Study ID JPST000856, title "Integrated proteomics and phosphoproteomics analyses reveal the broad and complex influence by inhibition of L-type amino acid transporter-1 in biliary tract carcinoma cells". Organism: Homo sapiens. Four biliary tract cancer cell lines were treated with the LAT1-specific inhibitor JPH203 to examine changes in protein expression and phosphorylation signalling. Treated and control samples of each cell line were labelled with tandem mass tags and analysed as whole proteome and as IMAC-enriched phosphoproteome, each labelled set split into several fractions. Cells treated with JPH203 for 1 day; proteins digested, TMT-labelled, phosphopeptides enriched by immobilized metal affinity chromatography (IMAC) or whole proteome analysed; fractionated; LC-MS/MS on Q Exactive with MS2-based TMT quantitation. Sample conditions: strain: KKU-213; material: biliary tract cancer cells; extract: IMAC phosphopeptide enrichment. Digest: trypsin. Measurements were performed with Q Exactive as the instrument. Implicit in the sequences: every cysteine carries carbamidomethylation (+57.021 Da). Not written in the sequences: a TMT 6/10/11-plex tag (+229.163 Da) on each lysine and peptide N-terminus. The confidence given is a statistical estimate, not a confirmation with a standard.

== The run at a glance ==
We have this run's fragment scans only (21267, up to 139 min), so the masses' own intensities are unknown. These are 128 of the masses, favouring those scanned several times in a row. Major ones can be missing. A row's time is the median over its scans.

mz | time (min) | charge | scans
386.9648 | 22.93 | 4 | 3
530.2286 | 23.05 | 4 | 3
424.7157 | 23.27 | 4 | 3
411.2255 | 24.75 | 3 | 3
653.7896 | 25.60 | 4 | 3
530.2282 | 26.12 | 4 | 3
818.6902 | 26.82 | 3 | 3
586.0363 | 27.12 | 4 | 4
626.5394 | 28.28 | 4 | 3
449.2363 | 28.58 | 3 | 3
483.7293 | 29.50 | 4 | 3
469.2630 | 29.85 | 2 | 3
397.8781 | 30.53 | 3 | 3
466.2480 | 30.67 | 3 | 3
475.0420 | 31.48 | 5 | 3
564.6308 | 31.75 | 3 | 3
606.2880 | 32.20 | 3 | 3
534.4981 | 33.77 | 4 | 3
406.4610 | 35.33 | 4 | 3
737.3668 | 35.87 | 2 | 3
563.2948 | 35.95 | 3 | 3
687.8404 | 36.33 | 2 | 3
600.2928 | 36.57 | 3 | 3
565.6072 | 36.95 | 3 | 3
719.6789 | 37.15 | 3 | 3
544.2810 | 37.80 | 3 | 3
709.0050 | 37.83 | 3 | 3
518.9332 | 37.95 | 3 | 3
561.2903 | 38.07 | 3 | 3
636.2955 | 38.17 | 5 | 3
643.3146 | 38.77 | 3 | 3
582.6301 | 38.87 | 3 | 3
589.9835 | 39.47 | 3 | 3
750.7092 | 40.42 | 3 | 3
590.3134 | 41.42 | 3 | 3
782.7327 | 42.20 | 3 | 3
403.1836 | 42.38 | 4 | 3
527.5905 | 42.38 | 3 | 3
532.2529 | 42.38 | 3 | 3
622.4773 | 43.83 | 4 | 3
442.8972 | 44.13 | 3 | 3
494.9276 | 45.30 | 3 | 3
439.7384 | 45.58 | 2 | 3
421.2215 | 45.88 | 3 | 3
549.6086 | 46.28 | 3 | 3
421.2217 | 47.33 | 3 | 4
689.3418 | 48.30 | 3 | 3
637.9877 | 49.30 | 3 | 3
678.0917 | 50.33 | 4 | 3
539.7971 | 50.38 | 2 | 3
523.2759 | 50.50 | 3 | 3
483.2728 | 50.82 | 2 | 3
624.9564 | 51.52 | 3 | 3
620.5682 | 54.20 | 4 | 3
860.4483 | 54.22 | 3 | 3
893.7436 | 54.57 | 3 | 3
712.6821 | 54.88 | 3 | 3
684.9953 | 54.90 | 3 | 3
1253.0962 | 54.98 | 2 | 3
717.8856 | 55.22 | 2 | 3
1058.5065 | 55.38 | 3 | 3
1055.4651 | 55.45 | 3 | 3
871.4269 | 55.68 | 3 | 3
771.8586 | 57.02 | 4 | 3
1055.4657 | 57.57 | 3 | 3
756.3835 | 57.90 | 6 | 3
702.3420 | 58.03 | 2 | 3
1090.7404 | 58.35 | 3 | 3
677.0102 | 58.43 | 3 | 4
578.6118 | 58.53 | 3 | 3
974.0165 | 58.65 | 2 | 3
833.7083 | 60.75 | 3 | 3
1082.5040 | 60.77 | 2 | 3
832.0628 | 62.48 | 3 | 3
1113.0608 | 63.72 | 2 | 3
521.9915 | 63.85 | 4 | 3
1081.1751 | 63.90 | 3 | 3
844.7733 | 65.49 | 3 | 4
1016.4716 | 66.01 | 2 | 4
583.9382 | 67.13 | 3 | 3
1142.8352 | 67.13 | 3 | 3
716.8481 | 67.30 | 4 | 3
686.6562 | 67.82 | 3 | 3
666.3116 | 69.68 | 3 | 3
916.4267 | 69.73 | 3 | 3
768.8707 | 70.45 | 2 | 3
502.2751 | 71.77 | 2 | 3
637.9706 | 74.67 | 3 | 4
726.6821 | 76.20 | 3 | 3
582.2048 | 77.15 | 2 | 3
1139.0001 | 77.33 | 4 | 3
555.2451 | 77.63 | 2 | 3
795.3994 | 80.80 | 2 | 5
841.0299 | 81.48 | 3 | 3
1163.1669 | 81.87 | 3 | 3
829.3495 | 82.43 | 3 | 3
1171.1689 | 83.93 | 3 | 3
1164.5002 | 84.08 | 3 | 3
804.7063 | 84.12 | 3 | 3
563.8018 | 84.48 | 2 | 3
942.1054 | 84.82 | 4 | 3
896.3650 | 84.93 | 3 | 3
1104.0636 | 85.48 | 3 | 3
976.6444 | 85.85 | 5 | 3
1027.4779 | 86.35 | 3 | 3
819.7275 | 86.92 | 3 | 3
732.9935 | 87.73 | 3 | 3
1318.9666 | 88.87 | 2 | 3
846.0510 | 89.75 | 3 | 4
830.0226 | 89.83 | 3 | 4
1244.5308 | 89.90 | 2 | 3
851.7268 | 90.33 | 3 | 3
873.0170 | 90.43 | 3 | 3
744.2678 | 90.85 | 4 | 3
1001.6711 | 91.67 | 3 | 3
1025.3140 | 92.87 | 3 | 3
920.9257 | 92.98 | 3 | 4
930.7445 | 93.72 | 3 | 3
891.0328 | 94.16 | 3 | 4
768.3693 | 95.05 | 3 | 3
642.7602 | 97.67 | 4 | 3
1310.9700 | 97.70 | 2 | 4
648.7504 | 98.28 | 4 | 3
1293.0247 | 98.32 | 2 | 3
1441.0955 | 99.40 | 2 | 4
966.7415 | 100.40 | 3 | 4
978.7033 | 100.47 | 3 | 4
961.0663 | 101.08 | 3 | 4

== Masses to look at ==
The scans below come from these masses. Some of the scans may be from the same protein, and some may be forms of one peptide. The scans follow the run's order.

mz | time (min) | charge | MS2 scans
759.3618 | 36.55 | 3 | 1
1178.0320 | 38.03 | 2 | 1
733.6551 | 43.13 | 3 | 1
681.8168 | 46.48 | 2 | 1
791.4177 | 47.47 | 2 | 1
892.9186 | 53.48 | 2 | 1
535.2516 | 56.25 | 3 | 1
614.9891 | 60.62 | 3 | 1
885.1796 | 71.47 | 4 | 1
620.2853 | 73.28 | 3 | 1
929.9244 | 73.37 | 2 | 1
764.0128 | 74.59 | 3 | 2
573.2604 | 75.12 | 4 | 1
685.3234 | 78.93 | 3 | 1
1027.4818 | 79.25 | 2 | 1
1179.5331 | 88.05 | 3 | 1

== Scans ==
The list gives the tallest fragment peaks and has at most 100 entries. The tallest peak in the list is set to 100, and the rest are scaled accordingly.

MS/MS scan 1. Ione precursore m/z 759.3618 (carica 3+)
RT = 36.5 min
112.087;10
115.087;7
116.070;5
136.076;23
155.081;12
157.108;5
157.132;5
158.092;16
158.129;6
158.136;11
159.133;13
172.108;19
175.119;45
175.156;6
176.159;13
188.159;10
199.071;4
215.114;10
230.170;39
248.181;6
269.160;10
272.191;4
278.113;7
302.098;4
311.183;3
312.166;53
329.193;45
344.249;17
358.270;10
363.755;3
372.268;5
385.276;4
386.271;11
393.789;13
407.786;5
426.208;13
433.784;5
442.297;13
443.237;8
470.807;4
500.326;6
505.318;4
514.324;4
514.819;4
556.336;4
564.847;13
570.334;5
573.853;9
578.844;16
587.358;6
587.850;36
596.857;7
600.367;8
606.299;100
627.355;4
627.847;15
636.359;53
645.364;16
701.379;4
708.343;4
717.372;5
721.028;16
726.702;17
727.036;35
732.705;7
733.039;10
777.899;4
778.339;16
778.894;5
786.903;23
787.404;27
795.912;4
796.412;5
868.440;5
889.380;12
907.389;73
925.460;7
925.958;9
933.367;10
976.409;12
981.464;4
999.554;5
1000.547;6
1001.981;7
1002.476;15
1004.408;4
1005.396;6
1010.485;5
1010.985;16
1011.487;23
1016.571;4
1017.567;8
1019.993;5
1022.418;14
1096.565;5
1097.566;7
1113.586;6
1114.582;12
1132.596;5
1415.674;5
Interpreted peaks: y1 175.119, y3 329.193, y4 443.237, y5 606.299, y8 907.389, y9 1022.418, b1 386.271, b2++ 372.268, b3++ 407.786, y1-H2O 157.108, y1-NH3 158.092, y2-NH3 215.114, y3-H2O 311.183, y3-NH3 312.166, y4-NH3 426.208, y8-H2O 889.380, y9-H2O 1004.408, y9-NH3 1005.396, b2-NH3++ 363.755, b4-H2O++ 442.297, b5-H2O++ 470.807, b6-H3PO4++ 514.324, b7-H3PO4++ 578.844, b8-H3PO4++ 636.359, b11-H3PO4++ 786.903, b12-H3PO4++ 868.440, b13-H3PO4++ 925.460, precursor-H3PO4+++ 726.702, PG internal 155.081, YN internal 278.113, N(+0.98)EG internal 302.098, immonium R-NH3 112.087, immonium Y 136.076, intact tag 230.170, precursor-H3PO4+++ iso1 727.036, b11-H3PO4++ iso1 787.404, b13-H3PO4++ iso1 925.958
Best match: RKASGS(+79.97)EN(+0.98)EGDYNPGR
Certainty: 0.90
Other candidates: none

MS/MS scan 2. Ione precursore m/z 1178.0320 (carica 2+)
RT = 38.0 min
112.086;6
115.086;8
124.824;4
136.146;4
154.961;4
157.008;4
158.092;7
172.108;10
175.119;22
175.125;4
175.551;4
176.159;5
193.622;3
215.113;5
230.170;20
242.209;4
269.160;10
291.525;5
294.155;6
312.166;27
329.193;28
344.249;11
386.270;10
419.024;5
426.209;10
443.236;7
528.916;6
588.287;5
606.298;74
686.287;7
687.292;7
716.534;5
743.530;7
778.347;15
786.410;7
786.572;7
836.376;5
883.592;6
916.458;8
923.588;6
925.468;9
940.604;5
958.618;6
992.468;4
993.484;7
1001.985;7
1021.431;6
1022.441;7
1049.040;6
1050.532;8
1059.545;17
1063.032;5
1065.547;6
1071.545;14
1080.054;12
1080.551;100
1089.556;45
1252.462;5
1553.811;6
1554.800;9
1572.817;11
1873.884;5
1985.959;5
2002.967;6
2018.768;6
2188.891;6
Compared with scan 1, the neutral mass is about 78.99 Da heavier. Shared peaks include scan 1's b1, y1, y3, y4 and y5.
Interpreted peaks: y1 175.119, y3 329.193, y4 443.236, y5 606.298, y7 778.347, y9 1021.431, b1 386.270, b2 743.530, y1-NH3 158.092, y2-NH3 215.113, y3-NH3 312.166, y4-NH3 426.209, b4-H3PO4 883.592, b5-H3PO4 940.604, a3 786.572, immonium R-NH3 112.086, intact tag 230.170, y9 iso1 1022.441
Best match: RKAS(+79.97)GS(+79.97)ENEGDYNPGR
Certainty: 0.99
Other candidates: none

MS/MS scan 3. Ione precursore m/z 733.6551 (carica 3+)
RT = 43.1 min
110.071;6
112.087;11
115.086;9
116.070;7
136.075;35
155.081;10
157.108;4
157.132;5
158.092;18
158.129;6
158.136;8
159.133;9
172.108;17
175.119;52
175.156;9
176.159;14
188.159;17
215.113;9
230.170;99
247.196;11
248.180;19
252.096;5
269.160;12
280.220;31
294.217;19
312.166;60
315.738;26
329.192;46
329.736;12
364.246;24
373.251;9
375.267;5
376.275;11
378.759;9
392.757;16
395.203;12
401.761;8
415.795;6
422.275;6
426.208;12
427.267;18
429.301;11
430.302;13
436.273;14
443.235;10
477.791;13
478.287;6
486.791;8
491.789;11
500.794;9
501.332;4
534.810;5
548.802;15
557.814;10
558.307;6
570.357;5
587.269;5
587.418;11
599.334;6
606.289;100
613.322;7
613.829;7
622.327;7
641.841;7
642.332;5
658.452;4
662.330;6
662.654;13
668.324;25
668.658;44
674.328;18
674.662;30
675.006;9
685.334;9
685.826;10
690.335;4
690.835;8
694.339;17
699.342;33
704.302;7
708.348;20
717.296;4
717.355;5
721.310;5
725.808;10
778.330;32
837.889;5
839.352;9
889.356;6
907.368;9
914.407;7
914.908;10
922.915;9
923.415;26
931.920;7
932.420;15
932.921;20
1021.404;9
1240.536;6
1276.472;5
Compared with scan 2, this peptide measures about 156.11 Da lighter. Recurring here: that scan's y1, y3 and y4.
Interpreted peaks: y1 175.119, y3 329.192, y4 443.235, b1++ 294.217, b2++ 329.736, y1-H2O 157.108, y1-NH3 158.092, y2-NH3 215.113, y3-NH3 312.166, y4-NH3 426.208, b3-H3PO4++ 364.246, b4-H3PO4++ 392.757, b5-H3PO4++ 436.273, b6-H3PO4++ 500.794, b7-H3PO4++ 557.814, b9-H2O++ 690.835, immonium R-NH3 112.087, immonium Y 136.075, intact tag 230.170
Best match: KAS(+79.97)GSENEGDY(+79.97)NPGR
Certainty: 0.65
Other candidates: KASGS(+79.97)ENEGDY(+79.97)NPGR (0.35)

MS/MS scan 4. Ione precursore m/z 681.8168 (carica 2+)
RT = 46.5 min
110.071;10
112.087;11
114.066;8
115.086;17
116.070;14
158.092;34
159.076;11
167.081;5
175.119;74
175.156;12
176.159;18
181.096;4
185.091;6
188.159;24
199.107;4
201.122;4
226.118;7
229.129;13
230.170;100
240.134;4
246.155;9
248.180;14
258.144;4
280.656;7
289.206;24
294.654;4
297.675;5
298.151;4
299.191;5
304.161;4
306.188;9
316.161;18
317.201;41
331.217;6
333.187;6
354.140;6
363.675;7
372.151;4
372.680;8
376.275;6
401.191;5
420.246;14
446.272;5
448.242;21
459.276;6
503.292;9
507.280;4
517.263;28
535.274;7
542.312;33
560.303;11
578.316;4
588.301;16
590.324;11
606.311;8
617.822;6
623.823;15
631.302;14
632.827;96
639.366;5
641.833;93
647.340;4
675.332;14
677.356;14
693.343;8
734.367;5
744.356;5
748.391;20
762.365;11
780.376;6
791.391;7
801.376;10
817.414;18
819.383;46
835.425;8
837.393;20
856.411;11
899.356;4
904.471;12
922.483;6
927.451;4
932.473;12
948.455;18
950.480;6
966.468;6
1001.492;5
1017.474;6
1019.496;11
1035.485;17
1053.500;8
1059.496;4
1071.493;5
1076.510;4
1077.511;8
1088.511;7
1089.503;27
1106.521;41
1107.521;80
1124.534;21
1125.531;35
Interpreted peaks: y1 175.119, y2 246.155, y3 333.187, y4 446.272, y5 503.292, y6 590.324, y7 677.356, y8 748.391, b1 317.201, b2 448.242, y1-NH3 158.092, y2-NH3 229.129, y3-NH3 316.161, y9-H3PO4 817.414, y10-H3PO4 948.455, b3-H3PO4 517.263, b4-H3PO4 588.301, b5-H3PO4 675.332, b6-H3PO4 762.365, b7-H3PO4 819.383, b7-H2O 899.356, b8-H3PO4 932.473, b9-H3PO4 1019.496, a1 289.206, a2 420.246, precursor-H3PO4++ 632.827, SGL-H2O internal 240.134, SGL internal 258.144, immonium R-NH3 112.087, intact tag 230.170
Best match: SMS(+79.97)ASSGLSAR
Certainty: 0.90
Other candidates: SMSAS(+79.97)SGLSAR (0.05)

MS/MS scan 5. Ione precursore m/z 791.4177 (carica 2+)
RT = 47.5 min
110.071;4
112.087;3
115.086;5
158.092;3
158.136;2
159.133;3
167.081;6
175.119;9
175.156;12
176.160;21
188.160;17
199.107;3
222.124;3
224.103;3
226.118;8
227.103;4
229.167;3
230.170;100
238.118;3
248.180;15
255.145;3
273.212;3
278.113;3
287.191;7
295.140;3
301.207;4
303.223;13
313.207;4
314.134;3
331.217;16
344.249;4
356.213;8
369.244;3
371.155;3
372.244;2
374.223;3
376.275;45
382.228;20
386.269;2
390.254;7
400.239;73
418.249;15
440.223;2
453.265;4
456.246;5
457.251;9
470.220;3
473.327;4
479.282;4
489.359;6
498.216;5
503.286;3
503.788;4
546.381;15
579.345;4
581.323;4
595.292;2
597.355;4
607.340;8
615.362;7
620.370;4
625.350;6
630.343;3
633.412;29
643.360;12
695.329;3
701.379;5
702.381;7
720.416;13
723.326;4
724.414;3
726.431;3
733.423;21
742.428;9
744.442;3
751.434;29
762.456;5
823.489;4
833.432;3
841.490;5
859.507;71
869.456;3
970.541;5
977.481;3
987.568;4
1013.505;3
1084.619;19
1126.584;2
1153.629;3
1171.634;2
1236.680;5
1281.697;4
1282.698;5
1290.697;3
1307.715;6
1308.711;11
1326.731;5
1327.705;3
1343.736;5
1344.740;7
Interpreted peaks: y1 376.275, y2 489.359, y3 546.381, y4 633.412, y5 762.456, y6 859.507, y7 987.568, y8 1084.619, b1 331.217, b2 498.216, b4 723.326, y5-H2O 744.442, y6-H2O 841.490, y7-NH3 970.541, b2-H3PO4 400.239, b4-H3PO4 625.350, a1 303.223, a2 470.220, a4 695.329, precursor-H3PO4++ 742.428, PES internal 314.134, PESG internal 371.155, intact tag 230.170
Best match: TS(+79.97)PQPESGIK
Certainty: 0.98
Other candidates: none

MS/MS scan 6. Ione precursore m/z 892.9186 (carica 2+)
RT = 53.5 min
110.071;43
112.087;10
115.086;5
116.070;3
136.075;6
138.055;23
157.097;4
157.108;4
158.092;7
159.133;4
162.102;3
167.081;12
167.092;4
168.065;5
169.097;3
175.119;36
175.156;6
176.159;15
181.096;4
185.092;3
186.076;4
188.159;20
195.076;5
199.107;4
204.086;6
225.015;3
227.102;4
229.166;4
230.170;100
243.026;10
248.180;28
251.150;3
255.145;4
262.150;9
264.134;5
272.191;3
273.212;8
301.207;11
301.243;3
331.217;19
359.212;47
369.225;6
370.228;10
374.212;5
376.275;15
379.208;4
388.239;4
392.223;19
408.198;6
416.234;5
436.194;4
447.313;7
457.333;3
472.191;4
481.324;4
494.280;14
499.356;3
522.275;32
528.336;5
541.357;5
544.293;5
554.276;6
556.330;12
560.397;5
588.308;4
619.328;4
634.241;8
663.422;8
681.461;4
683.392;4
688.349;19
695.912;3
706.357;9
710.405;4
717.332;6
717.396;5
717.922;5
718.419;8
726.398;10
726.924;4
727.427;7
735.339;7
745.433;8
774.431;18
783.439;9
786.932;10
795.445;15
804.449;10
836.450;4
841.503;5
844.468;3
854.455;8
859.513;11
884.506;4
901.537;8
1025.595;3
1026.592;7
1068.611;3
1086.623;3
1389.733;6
Interpreted peaks: y1 175.119, y2 331.217, y4 541.357, b1 359.212, b2 522.275, b3 619.328, y1-H2O 157.108, y1-NH3 158.092, y8-H3PO4 901.537, b4-H3PO4 688.349, a2 494.280, immonium R-NH3 112.087, immonium Y 136.075, intact tag 230.170
Best match: EYPS(+79.97)PPPS(+79.97)PLRR
Certainty: 0.99
Other candidates: none

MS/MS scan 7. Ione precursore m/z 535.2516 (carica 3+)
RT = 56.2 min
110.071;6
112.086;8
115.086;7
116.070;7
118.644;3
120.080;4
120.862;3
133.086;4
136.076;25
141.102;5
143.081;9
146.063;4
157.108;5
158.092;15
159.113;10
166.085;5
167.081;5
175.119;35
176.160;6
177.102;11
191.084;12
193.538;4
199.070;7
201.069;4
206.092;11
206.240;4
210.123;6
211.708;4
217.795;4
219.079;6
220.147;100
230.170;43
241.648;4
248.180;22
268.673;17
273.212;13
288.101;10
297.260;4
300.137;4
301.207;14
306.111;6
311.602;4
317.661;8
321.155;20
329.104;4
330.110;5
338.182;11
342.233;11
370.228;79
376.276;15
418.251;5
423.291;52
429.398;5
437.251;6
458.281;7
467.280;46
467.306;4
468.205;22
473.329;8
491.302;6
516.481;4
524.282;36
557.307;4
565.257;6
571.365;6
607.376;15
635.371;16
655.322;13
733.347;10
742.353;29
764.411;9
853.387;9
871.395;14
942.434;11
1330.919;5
Interpreted peaks: y1 175.119, y2 338.182, y3 437.251, y4 524.282, y5 655.322, y6 742.353, y7 871.395, y8 942.434, b1 301.207, b2 468.205, b3 565.257, b5 733.347, y1-H2O 157.108, y1-NH3 158.092, y2-NH3 321.155, y7-H2O 853.387, b2-H3PO4 370.228, b3-H3PO4 467.280, b5-H3PO4 635.371, b6-H3PO4 764.411, a1 273.212, SM-CO internal 191.084, SM-H2O internal 201.069, SM internal 219.079, SMS-H2O internal 288.101, SMS internal 306.111, immonium R-NH3 112.086, immonium Y 136.076, intact tag 230.170
Best match: AS(+79.97)PPAESMSVYR
Certainty: 0.99
Other candidates: none

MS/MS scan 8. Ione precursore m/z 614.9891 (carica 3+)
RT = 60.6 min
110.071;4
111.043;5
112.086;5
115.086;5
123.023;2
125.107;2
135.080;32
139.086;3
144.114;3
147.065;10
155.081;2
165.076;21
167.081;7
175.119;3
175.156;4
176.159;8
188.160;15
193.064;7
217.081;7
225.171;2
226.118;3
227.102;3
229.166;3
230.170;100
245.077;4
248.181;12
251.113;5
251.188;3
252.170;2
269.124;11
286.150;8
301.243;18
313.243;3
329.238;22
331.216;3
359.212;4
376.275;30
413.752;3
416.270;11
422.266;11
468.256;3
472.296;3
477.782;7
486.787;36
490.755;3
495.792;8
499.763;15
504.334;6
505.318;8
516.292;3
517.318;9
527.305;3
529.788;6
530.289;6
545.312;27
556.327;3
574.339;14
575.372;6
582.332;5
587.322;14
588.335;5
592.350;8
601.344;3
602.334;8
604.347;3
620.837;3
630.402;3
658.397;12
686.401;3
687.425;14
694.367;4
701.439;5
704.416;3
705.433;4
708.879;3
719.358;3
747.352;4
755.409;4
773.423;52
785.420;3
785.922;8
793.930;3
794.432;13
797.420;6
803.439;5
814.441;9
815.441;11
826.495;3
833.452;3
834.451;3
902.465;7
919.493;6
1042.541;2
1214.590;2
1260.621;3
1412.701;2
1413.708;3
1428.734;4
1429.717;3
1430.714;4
Interpreted peaks: y1 376.275, y2 505.318, b1 329.238, b2 416.270, b3 545.312, b4 658.397, b5 773.423, b6 902.465, b7++ 529.788, y3-H3PO4 574.339, y4-H3PO4 687.425, y5-H3PO4++ 422.266, y6-H3PO4++ 486.787, y10-H3PO4++ 708.879, b3-H2O 527.305, b5-H2O 755.409, b9-H3PO4++ 620.837, a1 301.243, a3 517.318, a4 630.402, precursor-H3PO4+++ 582.332, immonium R-NH3 112.086, intact tag 230.170, b7++ iso1 530.289
Best match: VSELDERIS(+79.97)EK
Certainty: 0.99
Other candidates: none

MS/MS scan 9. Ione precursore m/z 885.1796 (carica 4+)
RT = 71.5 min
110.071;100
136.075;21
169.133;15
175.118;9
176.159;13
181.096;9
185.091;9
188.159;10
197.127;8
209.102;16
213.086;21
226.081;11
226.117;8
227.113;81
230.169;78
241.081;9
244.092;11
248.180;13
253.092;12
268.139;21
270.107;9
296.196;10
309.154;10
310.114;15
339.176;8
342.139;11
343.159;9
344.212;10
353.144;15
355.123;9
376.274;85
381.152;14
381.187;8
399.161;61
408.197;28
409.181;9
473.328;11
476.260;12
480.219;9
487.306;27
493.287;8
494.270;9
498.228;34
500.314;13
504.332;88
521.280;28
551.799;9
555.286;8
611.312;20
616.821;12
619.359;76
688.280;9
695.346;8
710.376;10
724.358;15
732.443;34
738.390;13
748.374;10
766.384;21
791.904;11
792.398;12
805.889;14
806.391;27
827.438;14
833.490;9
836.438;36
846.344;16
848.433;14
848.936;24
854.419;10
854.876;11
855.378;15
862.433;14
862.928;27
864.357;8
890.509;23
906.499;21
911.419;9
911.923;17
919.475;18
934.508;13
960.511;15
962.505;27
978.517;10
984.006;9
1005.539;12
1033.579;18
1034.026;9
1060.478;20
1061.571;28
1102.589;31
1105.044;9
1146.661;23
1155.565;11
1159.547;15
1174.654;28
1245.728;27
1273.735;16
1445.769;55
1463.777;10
Interpreted peaks: y1 376.274, y2 504.332, y3 619.359, y4 732.443, y5 833.490, y6 890.509, y7 1005.539, y8 1102.589, y8++ 551.799, b1 344.212, b2 500.314, b6 978.517, b11++ 854.876, b12++ 911.419, y2-NH3 487.306, y7-H2O++ 494.270, b6-H2O 960.511, b10-H3PO4++ 724.358, b11-H3PO4++ 805.889, b12-H3PO4++ 862.433, PDG internal 270.107, immonium Y 136.075, intact tag 230.169, b11-H3PO4++ iso1 806.391, b11++ iso1 855.378, b12-H3PO4++ iso1 862.928, b12++ iso1 911.923
Best match: NRSYIDRDS(+79.97)EYLLQENEPDGTLDQK as its M+1 isotope
Certainty: 0.50
Other candidates: NRSYIDRDS(+79.97)EYLLQEN(+0.98)EPDGTLDQK (0.20); NRS(+79.97)YIDRDSEYLLQENEPDGTLDQK as its M+1 isotope (0.20)

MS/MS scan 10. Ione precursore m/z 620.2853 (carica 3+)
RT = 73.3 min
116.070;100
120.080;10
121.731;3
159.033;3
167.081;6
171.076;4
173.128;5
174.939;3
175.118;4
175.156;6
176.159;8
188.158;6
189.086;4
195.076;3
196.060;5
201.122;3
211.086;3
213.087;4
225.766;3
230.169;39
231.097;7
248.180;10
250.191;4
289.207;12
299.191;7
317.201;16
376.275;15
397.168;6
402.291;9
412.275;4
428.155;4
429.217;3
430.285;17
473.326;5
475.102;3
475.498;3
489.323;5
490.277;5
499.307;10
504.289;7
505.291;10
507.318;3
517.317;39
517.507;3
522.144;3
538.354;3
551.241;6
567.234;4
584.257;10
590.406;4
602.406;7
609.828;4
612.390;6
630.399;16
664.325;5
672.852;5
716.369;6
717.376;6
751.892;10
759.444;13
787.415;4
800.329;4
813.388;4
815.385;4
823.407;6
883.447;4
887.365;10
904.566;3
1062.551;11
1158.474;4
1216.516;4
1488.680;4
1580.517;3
Interpreted peaks: y1 116.070, y2 231.097, b1 317.201, b2 430.285, b3 517.317, b4 630.399, b5 759.444, b8 1062.551, b9++ 609.828, y2-H2O 213.087, b2-H2O 412.275, b3-H2O 499.307, b4-H2O 612.390, b11-H3PO4++ 672.852, b13-H3PO4++ 823.407, a1 289.207, a2 402.291, a3 489.323, a4 602.406, ST-H2O internal 171.076, LS-CO internal 173.128, ST internal 189.086, LS internal 201.122, intact tag 230.169
Best match: SLSLESTDRGS(+79.97)WDP
Certainty: 0.95
Other candidates: none

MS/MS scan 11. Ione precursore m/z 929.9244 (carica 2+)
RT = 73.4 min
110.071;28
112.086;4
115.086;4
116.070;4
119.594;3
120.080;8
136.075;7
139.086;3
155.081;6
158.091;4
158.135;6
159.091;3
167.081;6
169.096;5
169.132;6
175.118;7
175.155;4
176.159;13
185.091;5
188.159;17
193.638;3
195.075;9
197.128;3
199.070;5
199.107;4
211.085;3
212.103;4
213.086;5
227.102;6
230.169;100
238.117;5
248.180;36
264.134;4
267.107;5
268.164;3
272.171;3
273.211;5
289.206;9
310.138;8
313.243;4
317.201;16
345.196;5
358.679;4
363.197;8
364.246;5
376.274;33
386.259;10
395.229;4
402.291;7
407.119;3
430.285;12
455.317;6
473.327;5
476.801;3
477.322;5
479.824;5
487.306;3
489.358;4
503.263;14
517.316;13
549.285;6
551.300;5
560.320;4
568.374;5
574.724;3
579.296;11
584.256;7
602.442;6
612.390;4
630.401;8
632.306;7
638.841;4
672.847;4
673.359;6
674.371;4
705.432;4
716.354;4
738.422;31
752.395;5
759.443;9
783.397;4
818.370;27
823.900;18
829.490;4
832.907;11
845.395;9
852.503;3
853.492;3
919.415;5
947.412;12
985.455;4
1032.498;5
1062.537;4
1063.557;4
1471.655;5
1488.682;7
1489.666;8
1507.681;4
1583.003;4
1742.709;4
The same neutral mass as scan 10, at another charge and at about the same time. The peaks in common include scan 10's b1, b2, b3, b4, b5, b8 and y1.
Interpreted peaks: y1 116.070, b1 317.201, b2 430.285, b3 517.316, b4 630.401, b5 759.443, b8 1062.537, y2-H2O 213.086, b4-H2O 612.390, b11-H3PO4++ 672.847, a1 289.206, a2 402.291, immonium R-NH3 112.086, immonium W 159.091, intact tag 230.169
Best match: SLSLESTDRGS(+79.97)WDP
Certainty: 0.70
Other candidates: SLSLES(+79.97)TDRGSWDP (0.10); SLSLEST(+79.97)DRGSWDP (0.05)

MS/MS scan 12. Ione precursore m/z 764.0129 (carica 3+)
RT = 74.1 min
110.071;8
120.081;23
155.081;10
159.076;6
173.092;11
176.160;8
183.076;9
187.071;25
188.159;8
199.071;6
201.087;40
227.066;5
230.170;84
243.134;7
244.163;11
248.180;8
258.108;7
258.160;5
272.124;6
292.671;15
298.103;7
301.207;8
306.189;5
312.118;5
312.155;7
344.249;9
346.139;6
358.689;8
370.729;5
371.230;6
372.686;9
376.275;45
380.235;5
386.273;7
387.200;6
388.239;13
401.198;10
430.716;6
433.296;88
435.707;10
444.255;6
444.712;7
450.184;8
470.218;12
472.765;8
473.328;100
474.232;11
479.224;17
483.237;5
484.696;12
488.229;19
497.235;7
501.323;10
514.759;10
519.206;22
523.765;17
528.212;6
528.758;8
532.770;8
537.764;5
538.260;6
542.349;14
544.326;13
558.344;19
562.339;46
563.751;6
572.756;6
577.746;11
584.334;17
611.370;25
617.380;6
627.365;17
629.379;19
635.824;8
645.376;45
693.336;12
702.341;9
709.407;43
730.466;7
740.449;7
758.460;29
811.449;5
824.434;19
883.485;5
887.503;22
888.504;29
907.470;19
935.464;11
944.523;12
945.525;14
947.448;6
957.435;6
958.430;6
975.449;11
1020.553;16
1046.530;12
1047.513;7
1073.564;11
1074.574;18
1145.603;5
Interpreted peaks: y1 376.275, y2 433.296, y3 562.339, y4 709.407, y5 824.434, b1 386.273, b2++ 258.160, b5++ 450.184, y3-H2O 544.326, y6-H3PO4 907.470, y7-H3PO4 1020.553, b3-H3PO4 584.334, b3-H3PO4++ 292.671, b4-H3PO4++ 372.686, b5-H3PO4++ 401.198, b6-H3PO4++ 444.712, b6-H2O++ 484.696, b7-H3PO4 975.449, b7-H3PO4++ 488.229, b7-H2O++ 528.212, b8-H3PO4++ 537.764, b8-H2O++ 577.746, immonium F 120.081, intact tag 230.170
Best match: RES(+79.97)CGSSVLT(+79.97)DFEGK
Certainty: 0.98
Other candidates: none

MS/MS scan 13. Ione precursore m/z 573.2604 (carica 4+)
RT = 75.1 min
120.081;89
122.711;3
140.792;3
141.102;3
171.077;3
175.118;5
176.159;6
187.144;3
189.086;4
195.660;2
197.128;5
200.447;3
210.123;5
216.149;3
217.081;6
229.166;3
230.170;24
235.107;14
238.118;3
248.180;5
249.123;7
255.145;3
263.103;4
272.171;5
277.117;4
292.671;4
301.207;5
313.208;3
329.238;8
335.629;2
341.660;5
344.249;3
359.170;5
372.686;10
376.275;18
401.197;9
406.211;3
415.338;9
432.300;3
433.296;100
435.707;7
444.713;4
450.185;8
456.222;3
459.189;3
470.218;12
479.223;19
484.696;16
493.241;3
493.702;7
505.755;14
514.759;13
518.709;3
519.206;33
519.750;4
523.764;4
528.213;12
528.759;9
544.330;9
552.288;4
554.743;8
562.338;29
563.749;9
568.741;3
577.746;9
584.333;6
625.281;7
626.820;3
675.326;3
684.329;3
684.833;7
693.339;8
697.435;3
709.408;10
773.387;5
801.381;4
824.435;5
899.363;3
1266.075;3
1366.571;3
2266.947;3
Same neutral mass as scan 12, at another charge. A modification may sit on another residue here, which would move the fragments between the two sites. Recurring here: that scan's b5++, y1, y2, y3, y4 and y5.
Interpreted peaks: y1 376.275, y2 433.296, y3 562.338, y4 709.408, y5 824.435, b3++ 341.660, b5 899.363, b5++ 450.185, b6++ 493.702, y3-H2O 544.330, b3-H3PO4 584.333, b3-H3PO4++ 292.671, b4-H3PO4++ 372.686, b5-H3PO4 801.381, b5-H3PO4++ 401.197, b6-H3PO4++ 444.713, b6-H2O++ 484.696, b7-H3PO4++ 528.213, b8-H3PO4++ 577.746, TD-CO internal 189.086, TD internal 217.081, DF-CO internal 235.107, FE-CO internal 249.123, DF internal 263.103, FE internal 277.117, immonium F 120.081, intact tag 230.170
Best match: RES(+79.97)CGSS(+79.97)VLTDFEGK
Certainty: 0.85
Other candidates: RES(+79.97)CGS(+79.97)SVLTDFEGK (0.10)

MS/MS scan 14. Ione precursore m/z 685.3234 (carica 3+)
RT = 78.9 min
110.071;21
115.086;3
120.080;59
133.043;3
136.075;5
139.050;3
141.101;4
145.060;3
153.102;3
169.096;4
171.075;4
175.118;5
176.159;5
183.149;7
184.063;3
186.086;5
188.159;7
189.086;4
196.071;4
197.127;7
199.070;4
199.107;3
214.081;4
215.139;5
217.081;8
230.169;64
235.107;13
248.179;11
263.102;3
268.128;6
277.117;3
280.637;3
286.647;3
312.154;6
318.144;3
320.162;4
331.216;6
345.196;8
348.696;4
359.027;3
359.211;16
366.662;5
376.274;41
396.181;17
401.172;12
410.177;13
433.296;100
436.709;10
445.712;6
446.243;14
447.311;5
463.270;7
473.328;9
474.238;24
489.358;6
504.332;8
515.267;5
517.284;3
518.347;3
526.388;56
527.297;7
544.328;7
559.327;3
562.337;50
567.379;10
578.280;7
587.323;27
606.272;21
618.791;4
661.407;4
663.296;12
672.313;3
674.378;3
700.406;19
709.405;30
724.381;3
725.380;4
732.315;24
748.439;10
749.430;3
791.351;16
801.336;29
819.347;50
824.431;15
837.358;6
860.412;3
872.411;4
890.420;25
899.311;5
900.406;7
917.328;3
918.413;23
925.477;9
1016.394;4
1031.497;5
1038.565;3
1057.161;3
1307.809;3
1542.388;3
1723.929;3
Compared with scan 13, the neutral mass is about 236.06 Da lighter. Recurring here: that scan's y1, y2, y3, y4 and y5. Shifted by that mass: that scan's b5 to 663.296 (b4 here).
Interpreted peaks: y1 376.274, y2 433.296, y3 562.337, y4 709.405, y5 824.431, y6 925.477, y7 1038.565, b1 359.211, b2 446.243, b3 606.272, b4 663.296, b6 917.328, b7 1016.394, y3-H2O 544.328, b5-H3PO4 732.315, b6-H3PO4 819.347, b6-H2O 899.311, b7-H3PO4 918.413, b8-H3PO4 1031.497, a1 331.216, a3 578.280, TD-CO internal 189.086, LT-H2O internal 197.127, TD-H2O internal 199.070, LT internal 215.139, TD internal 217.081, DF-CO internal 235.107, DF internal 263.102, FE internal 277.117, immonium F 120.080, immonium C(cam) 133.043, intact tag 230.169
Best match: ESCGS(+79.97)SVLTDFEGK
Certainty: 0.95
Other candidates: ESCGSS(+79.97)VLTDFEGK (0.05)

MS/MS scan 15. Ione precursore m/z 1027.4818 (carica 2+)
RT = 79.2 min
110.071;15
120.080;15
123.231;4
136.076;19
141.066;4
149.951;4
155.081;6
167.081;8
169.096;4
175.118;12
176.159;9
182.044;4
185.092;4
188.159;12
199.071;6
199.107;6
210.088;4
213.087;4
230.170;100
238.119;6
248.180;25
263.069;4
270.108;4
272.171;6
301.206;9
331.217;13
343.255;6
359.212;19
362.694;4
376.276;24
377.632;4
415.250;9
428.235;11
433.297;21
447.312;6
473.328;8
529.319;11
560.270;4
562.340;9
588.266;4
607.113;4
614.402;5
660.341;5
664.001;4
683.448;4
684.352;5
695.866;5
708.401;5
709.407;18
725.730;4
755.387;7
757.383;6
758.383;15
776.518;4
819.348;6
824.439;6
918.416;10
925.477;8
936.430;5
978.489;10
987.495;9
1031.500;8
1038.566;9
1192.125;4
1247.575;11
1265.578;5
The same neutral mass as scan 14, in a different charge state and at about the same time. A modification may sit on another residue here, which would move the fragments between the two sites. Shared peaks include scan 14's b1, y1, y2, y3, y4, y5, y6 and y7.
Interpreted peaks: y1 376.276, y2 433.297, y3 562.340, y4 709.407, y5 824.439, y6 925.477, y7 1038.566, b1 359.212, b2-H3PO4 428.235, b3-H3PO4 588.266, b6-H3PO4 819.348, b7-H3PO4 918.416, b8-H3PO4 1031.500, b10-H3PO4 1247.575, a1 331.217, precursor-H3PO4++ 978.489, immonium F 120.080, intact tag 230.170
Best match: ES(+79.97)CGSSVLTDFEGK
Certainty: 0.55
Other candidates: ESCGS(+79.97)SVLTDFEGK (0.25); ESCGSS(+79.97)VLTDFEGK (0.15)

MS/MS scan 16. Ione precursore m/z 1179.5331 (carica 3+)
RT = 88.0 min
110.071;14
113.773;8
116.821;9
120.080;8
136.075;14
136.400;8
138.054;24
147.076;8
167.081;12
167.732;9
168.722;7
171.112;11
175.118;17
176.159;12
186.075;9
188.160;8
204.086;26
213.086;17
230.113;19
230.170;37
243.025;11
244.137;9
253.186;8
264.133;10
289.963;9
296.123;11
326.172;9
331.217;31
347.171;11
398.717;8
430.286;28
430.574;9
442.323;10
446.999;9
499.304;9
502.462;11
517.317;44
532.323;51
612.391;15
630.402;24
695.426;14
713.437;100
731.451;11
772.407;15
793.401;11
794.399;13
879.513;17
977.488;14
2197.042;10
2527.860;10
Interpreted peaks: y1 175.118, y4 532.323, b1 331.217, b2 430.286, b3 517.317, b4 630.402, b3-H2O 499.304, b4-H2O 612.391, b5-H3PO4 713.437, b5-H2O 793.401, b7-H3PO4 977.488, PD internal 213.086, TQ internal 230.113, PDL internal 326.172, immonium H 110.071, immonium F 120.080, intact tag 230.170
Best match: TVSLT(+79.97)PS(+79.97)PTTQVETPDLVDHDNTS(+79.97)PLFR
Certainty: 0.40
Other candidates: TVSLT(+79.97)PS(+79.97)PTTQVET(+79.97)PDLVDHDNTSPLFR (0.10)

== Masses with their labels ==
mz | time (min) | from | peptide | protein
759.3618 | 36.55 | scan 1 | RKASGS(+79.97)EN(+0.98)EGDYNPGR | TOP2B
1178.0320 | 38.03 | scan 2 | RKAS(+79.97)GS(+79.97)ENEGDYNPGR | TOP2B
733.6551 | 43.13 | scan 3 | KAS(+79.97)GSENEGDY(+79.97)NPGR (site uncertain) | TOP2B
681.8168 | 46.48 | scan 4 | SMS(+79.97)ASSGLSAR (site uncertain) | CDC42BPA
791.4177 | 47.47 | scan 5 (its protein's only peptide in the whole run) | TS(+79.97)PQPESGIK | RILPL1 (rests on one peptide)
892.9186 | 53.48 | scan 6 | EYPS(+79.97)PPPS(+79.97)PLRR | TANC2
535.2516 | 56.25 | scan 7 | AS(+79.97)PPAESMSVYR | TANC2
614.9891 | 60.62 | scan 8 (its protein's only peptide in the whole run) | VSELDERIS(+79.97)EK | DST (rests on one peptide)
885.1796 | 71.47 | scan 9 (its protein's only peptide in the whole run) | NRSYIDRDS(+79.97)EYLLQENEPDGTLDQK as its M+1 isotope (modification uncertain) | DHX36 (rests on one peptide)
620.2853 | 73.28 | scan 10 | SLSLESTDRGS(+79.97)WDP | CDC42BPA
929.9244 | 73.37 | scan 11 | SLSLESTDRGS(+79.97)WDP (site uncertain) | CDC42BPA
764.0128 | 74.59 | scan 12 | RES(+79.97)CGSSVLT(+79.97)DFEGK | ZNF185 (or a close relative)
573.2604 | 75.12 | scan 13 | RES(+79.97)CGSS(+79.97)VLTDFEGK (site uncertain) | ZNF185 (or a close relative)
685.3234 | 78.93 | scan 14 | ESCGS(+79.97)SVLTDFEGK (site uncertain) | ZNF185 (or a close relative)
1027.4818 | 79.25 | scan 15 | ES(+79.97)CGSSVLTDFEGK (site uncertain) | ZNF185 (or a close relative)
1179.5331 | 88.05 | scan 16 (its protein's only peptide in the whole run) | TVSLT(+79.97)PS(+79.97)PTTQVETPDLVDHDNTS(+79.97)PLFR (only a guess) | PTPN12, if the peptide is right (rests on one peptide)

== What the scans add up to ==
- Scans 1, 2 and 3: 2 peptides of DNA topoisomerase 2-beta (TOP2B, Q02880). These scans cover residues 1547-1562 of its 1626 residues.
- Scans 4, 10 and 11: 2 peptides of Serine/threonine-protein kinase MRCK alpha (CDC42BPA, Q5VT25). These scans cover residues 1627-1637 and 1719-1732 of its 1732 residues.
- Scans 6 and 7: 2 peptides of Protein TANC2 (TANC2, Q9HCD6). These scans cover residues 1527-1538 and 1544-1555 of its 1990 residues.
- Scans 12, 13, 14 and 15: 2 peptides of Isoform 2 of Zinc finger protein 185 (ZNF185, O15231-2). These scans cover residues 226-240 of its 452 residues. Each could also come from a close relative.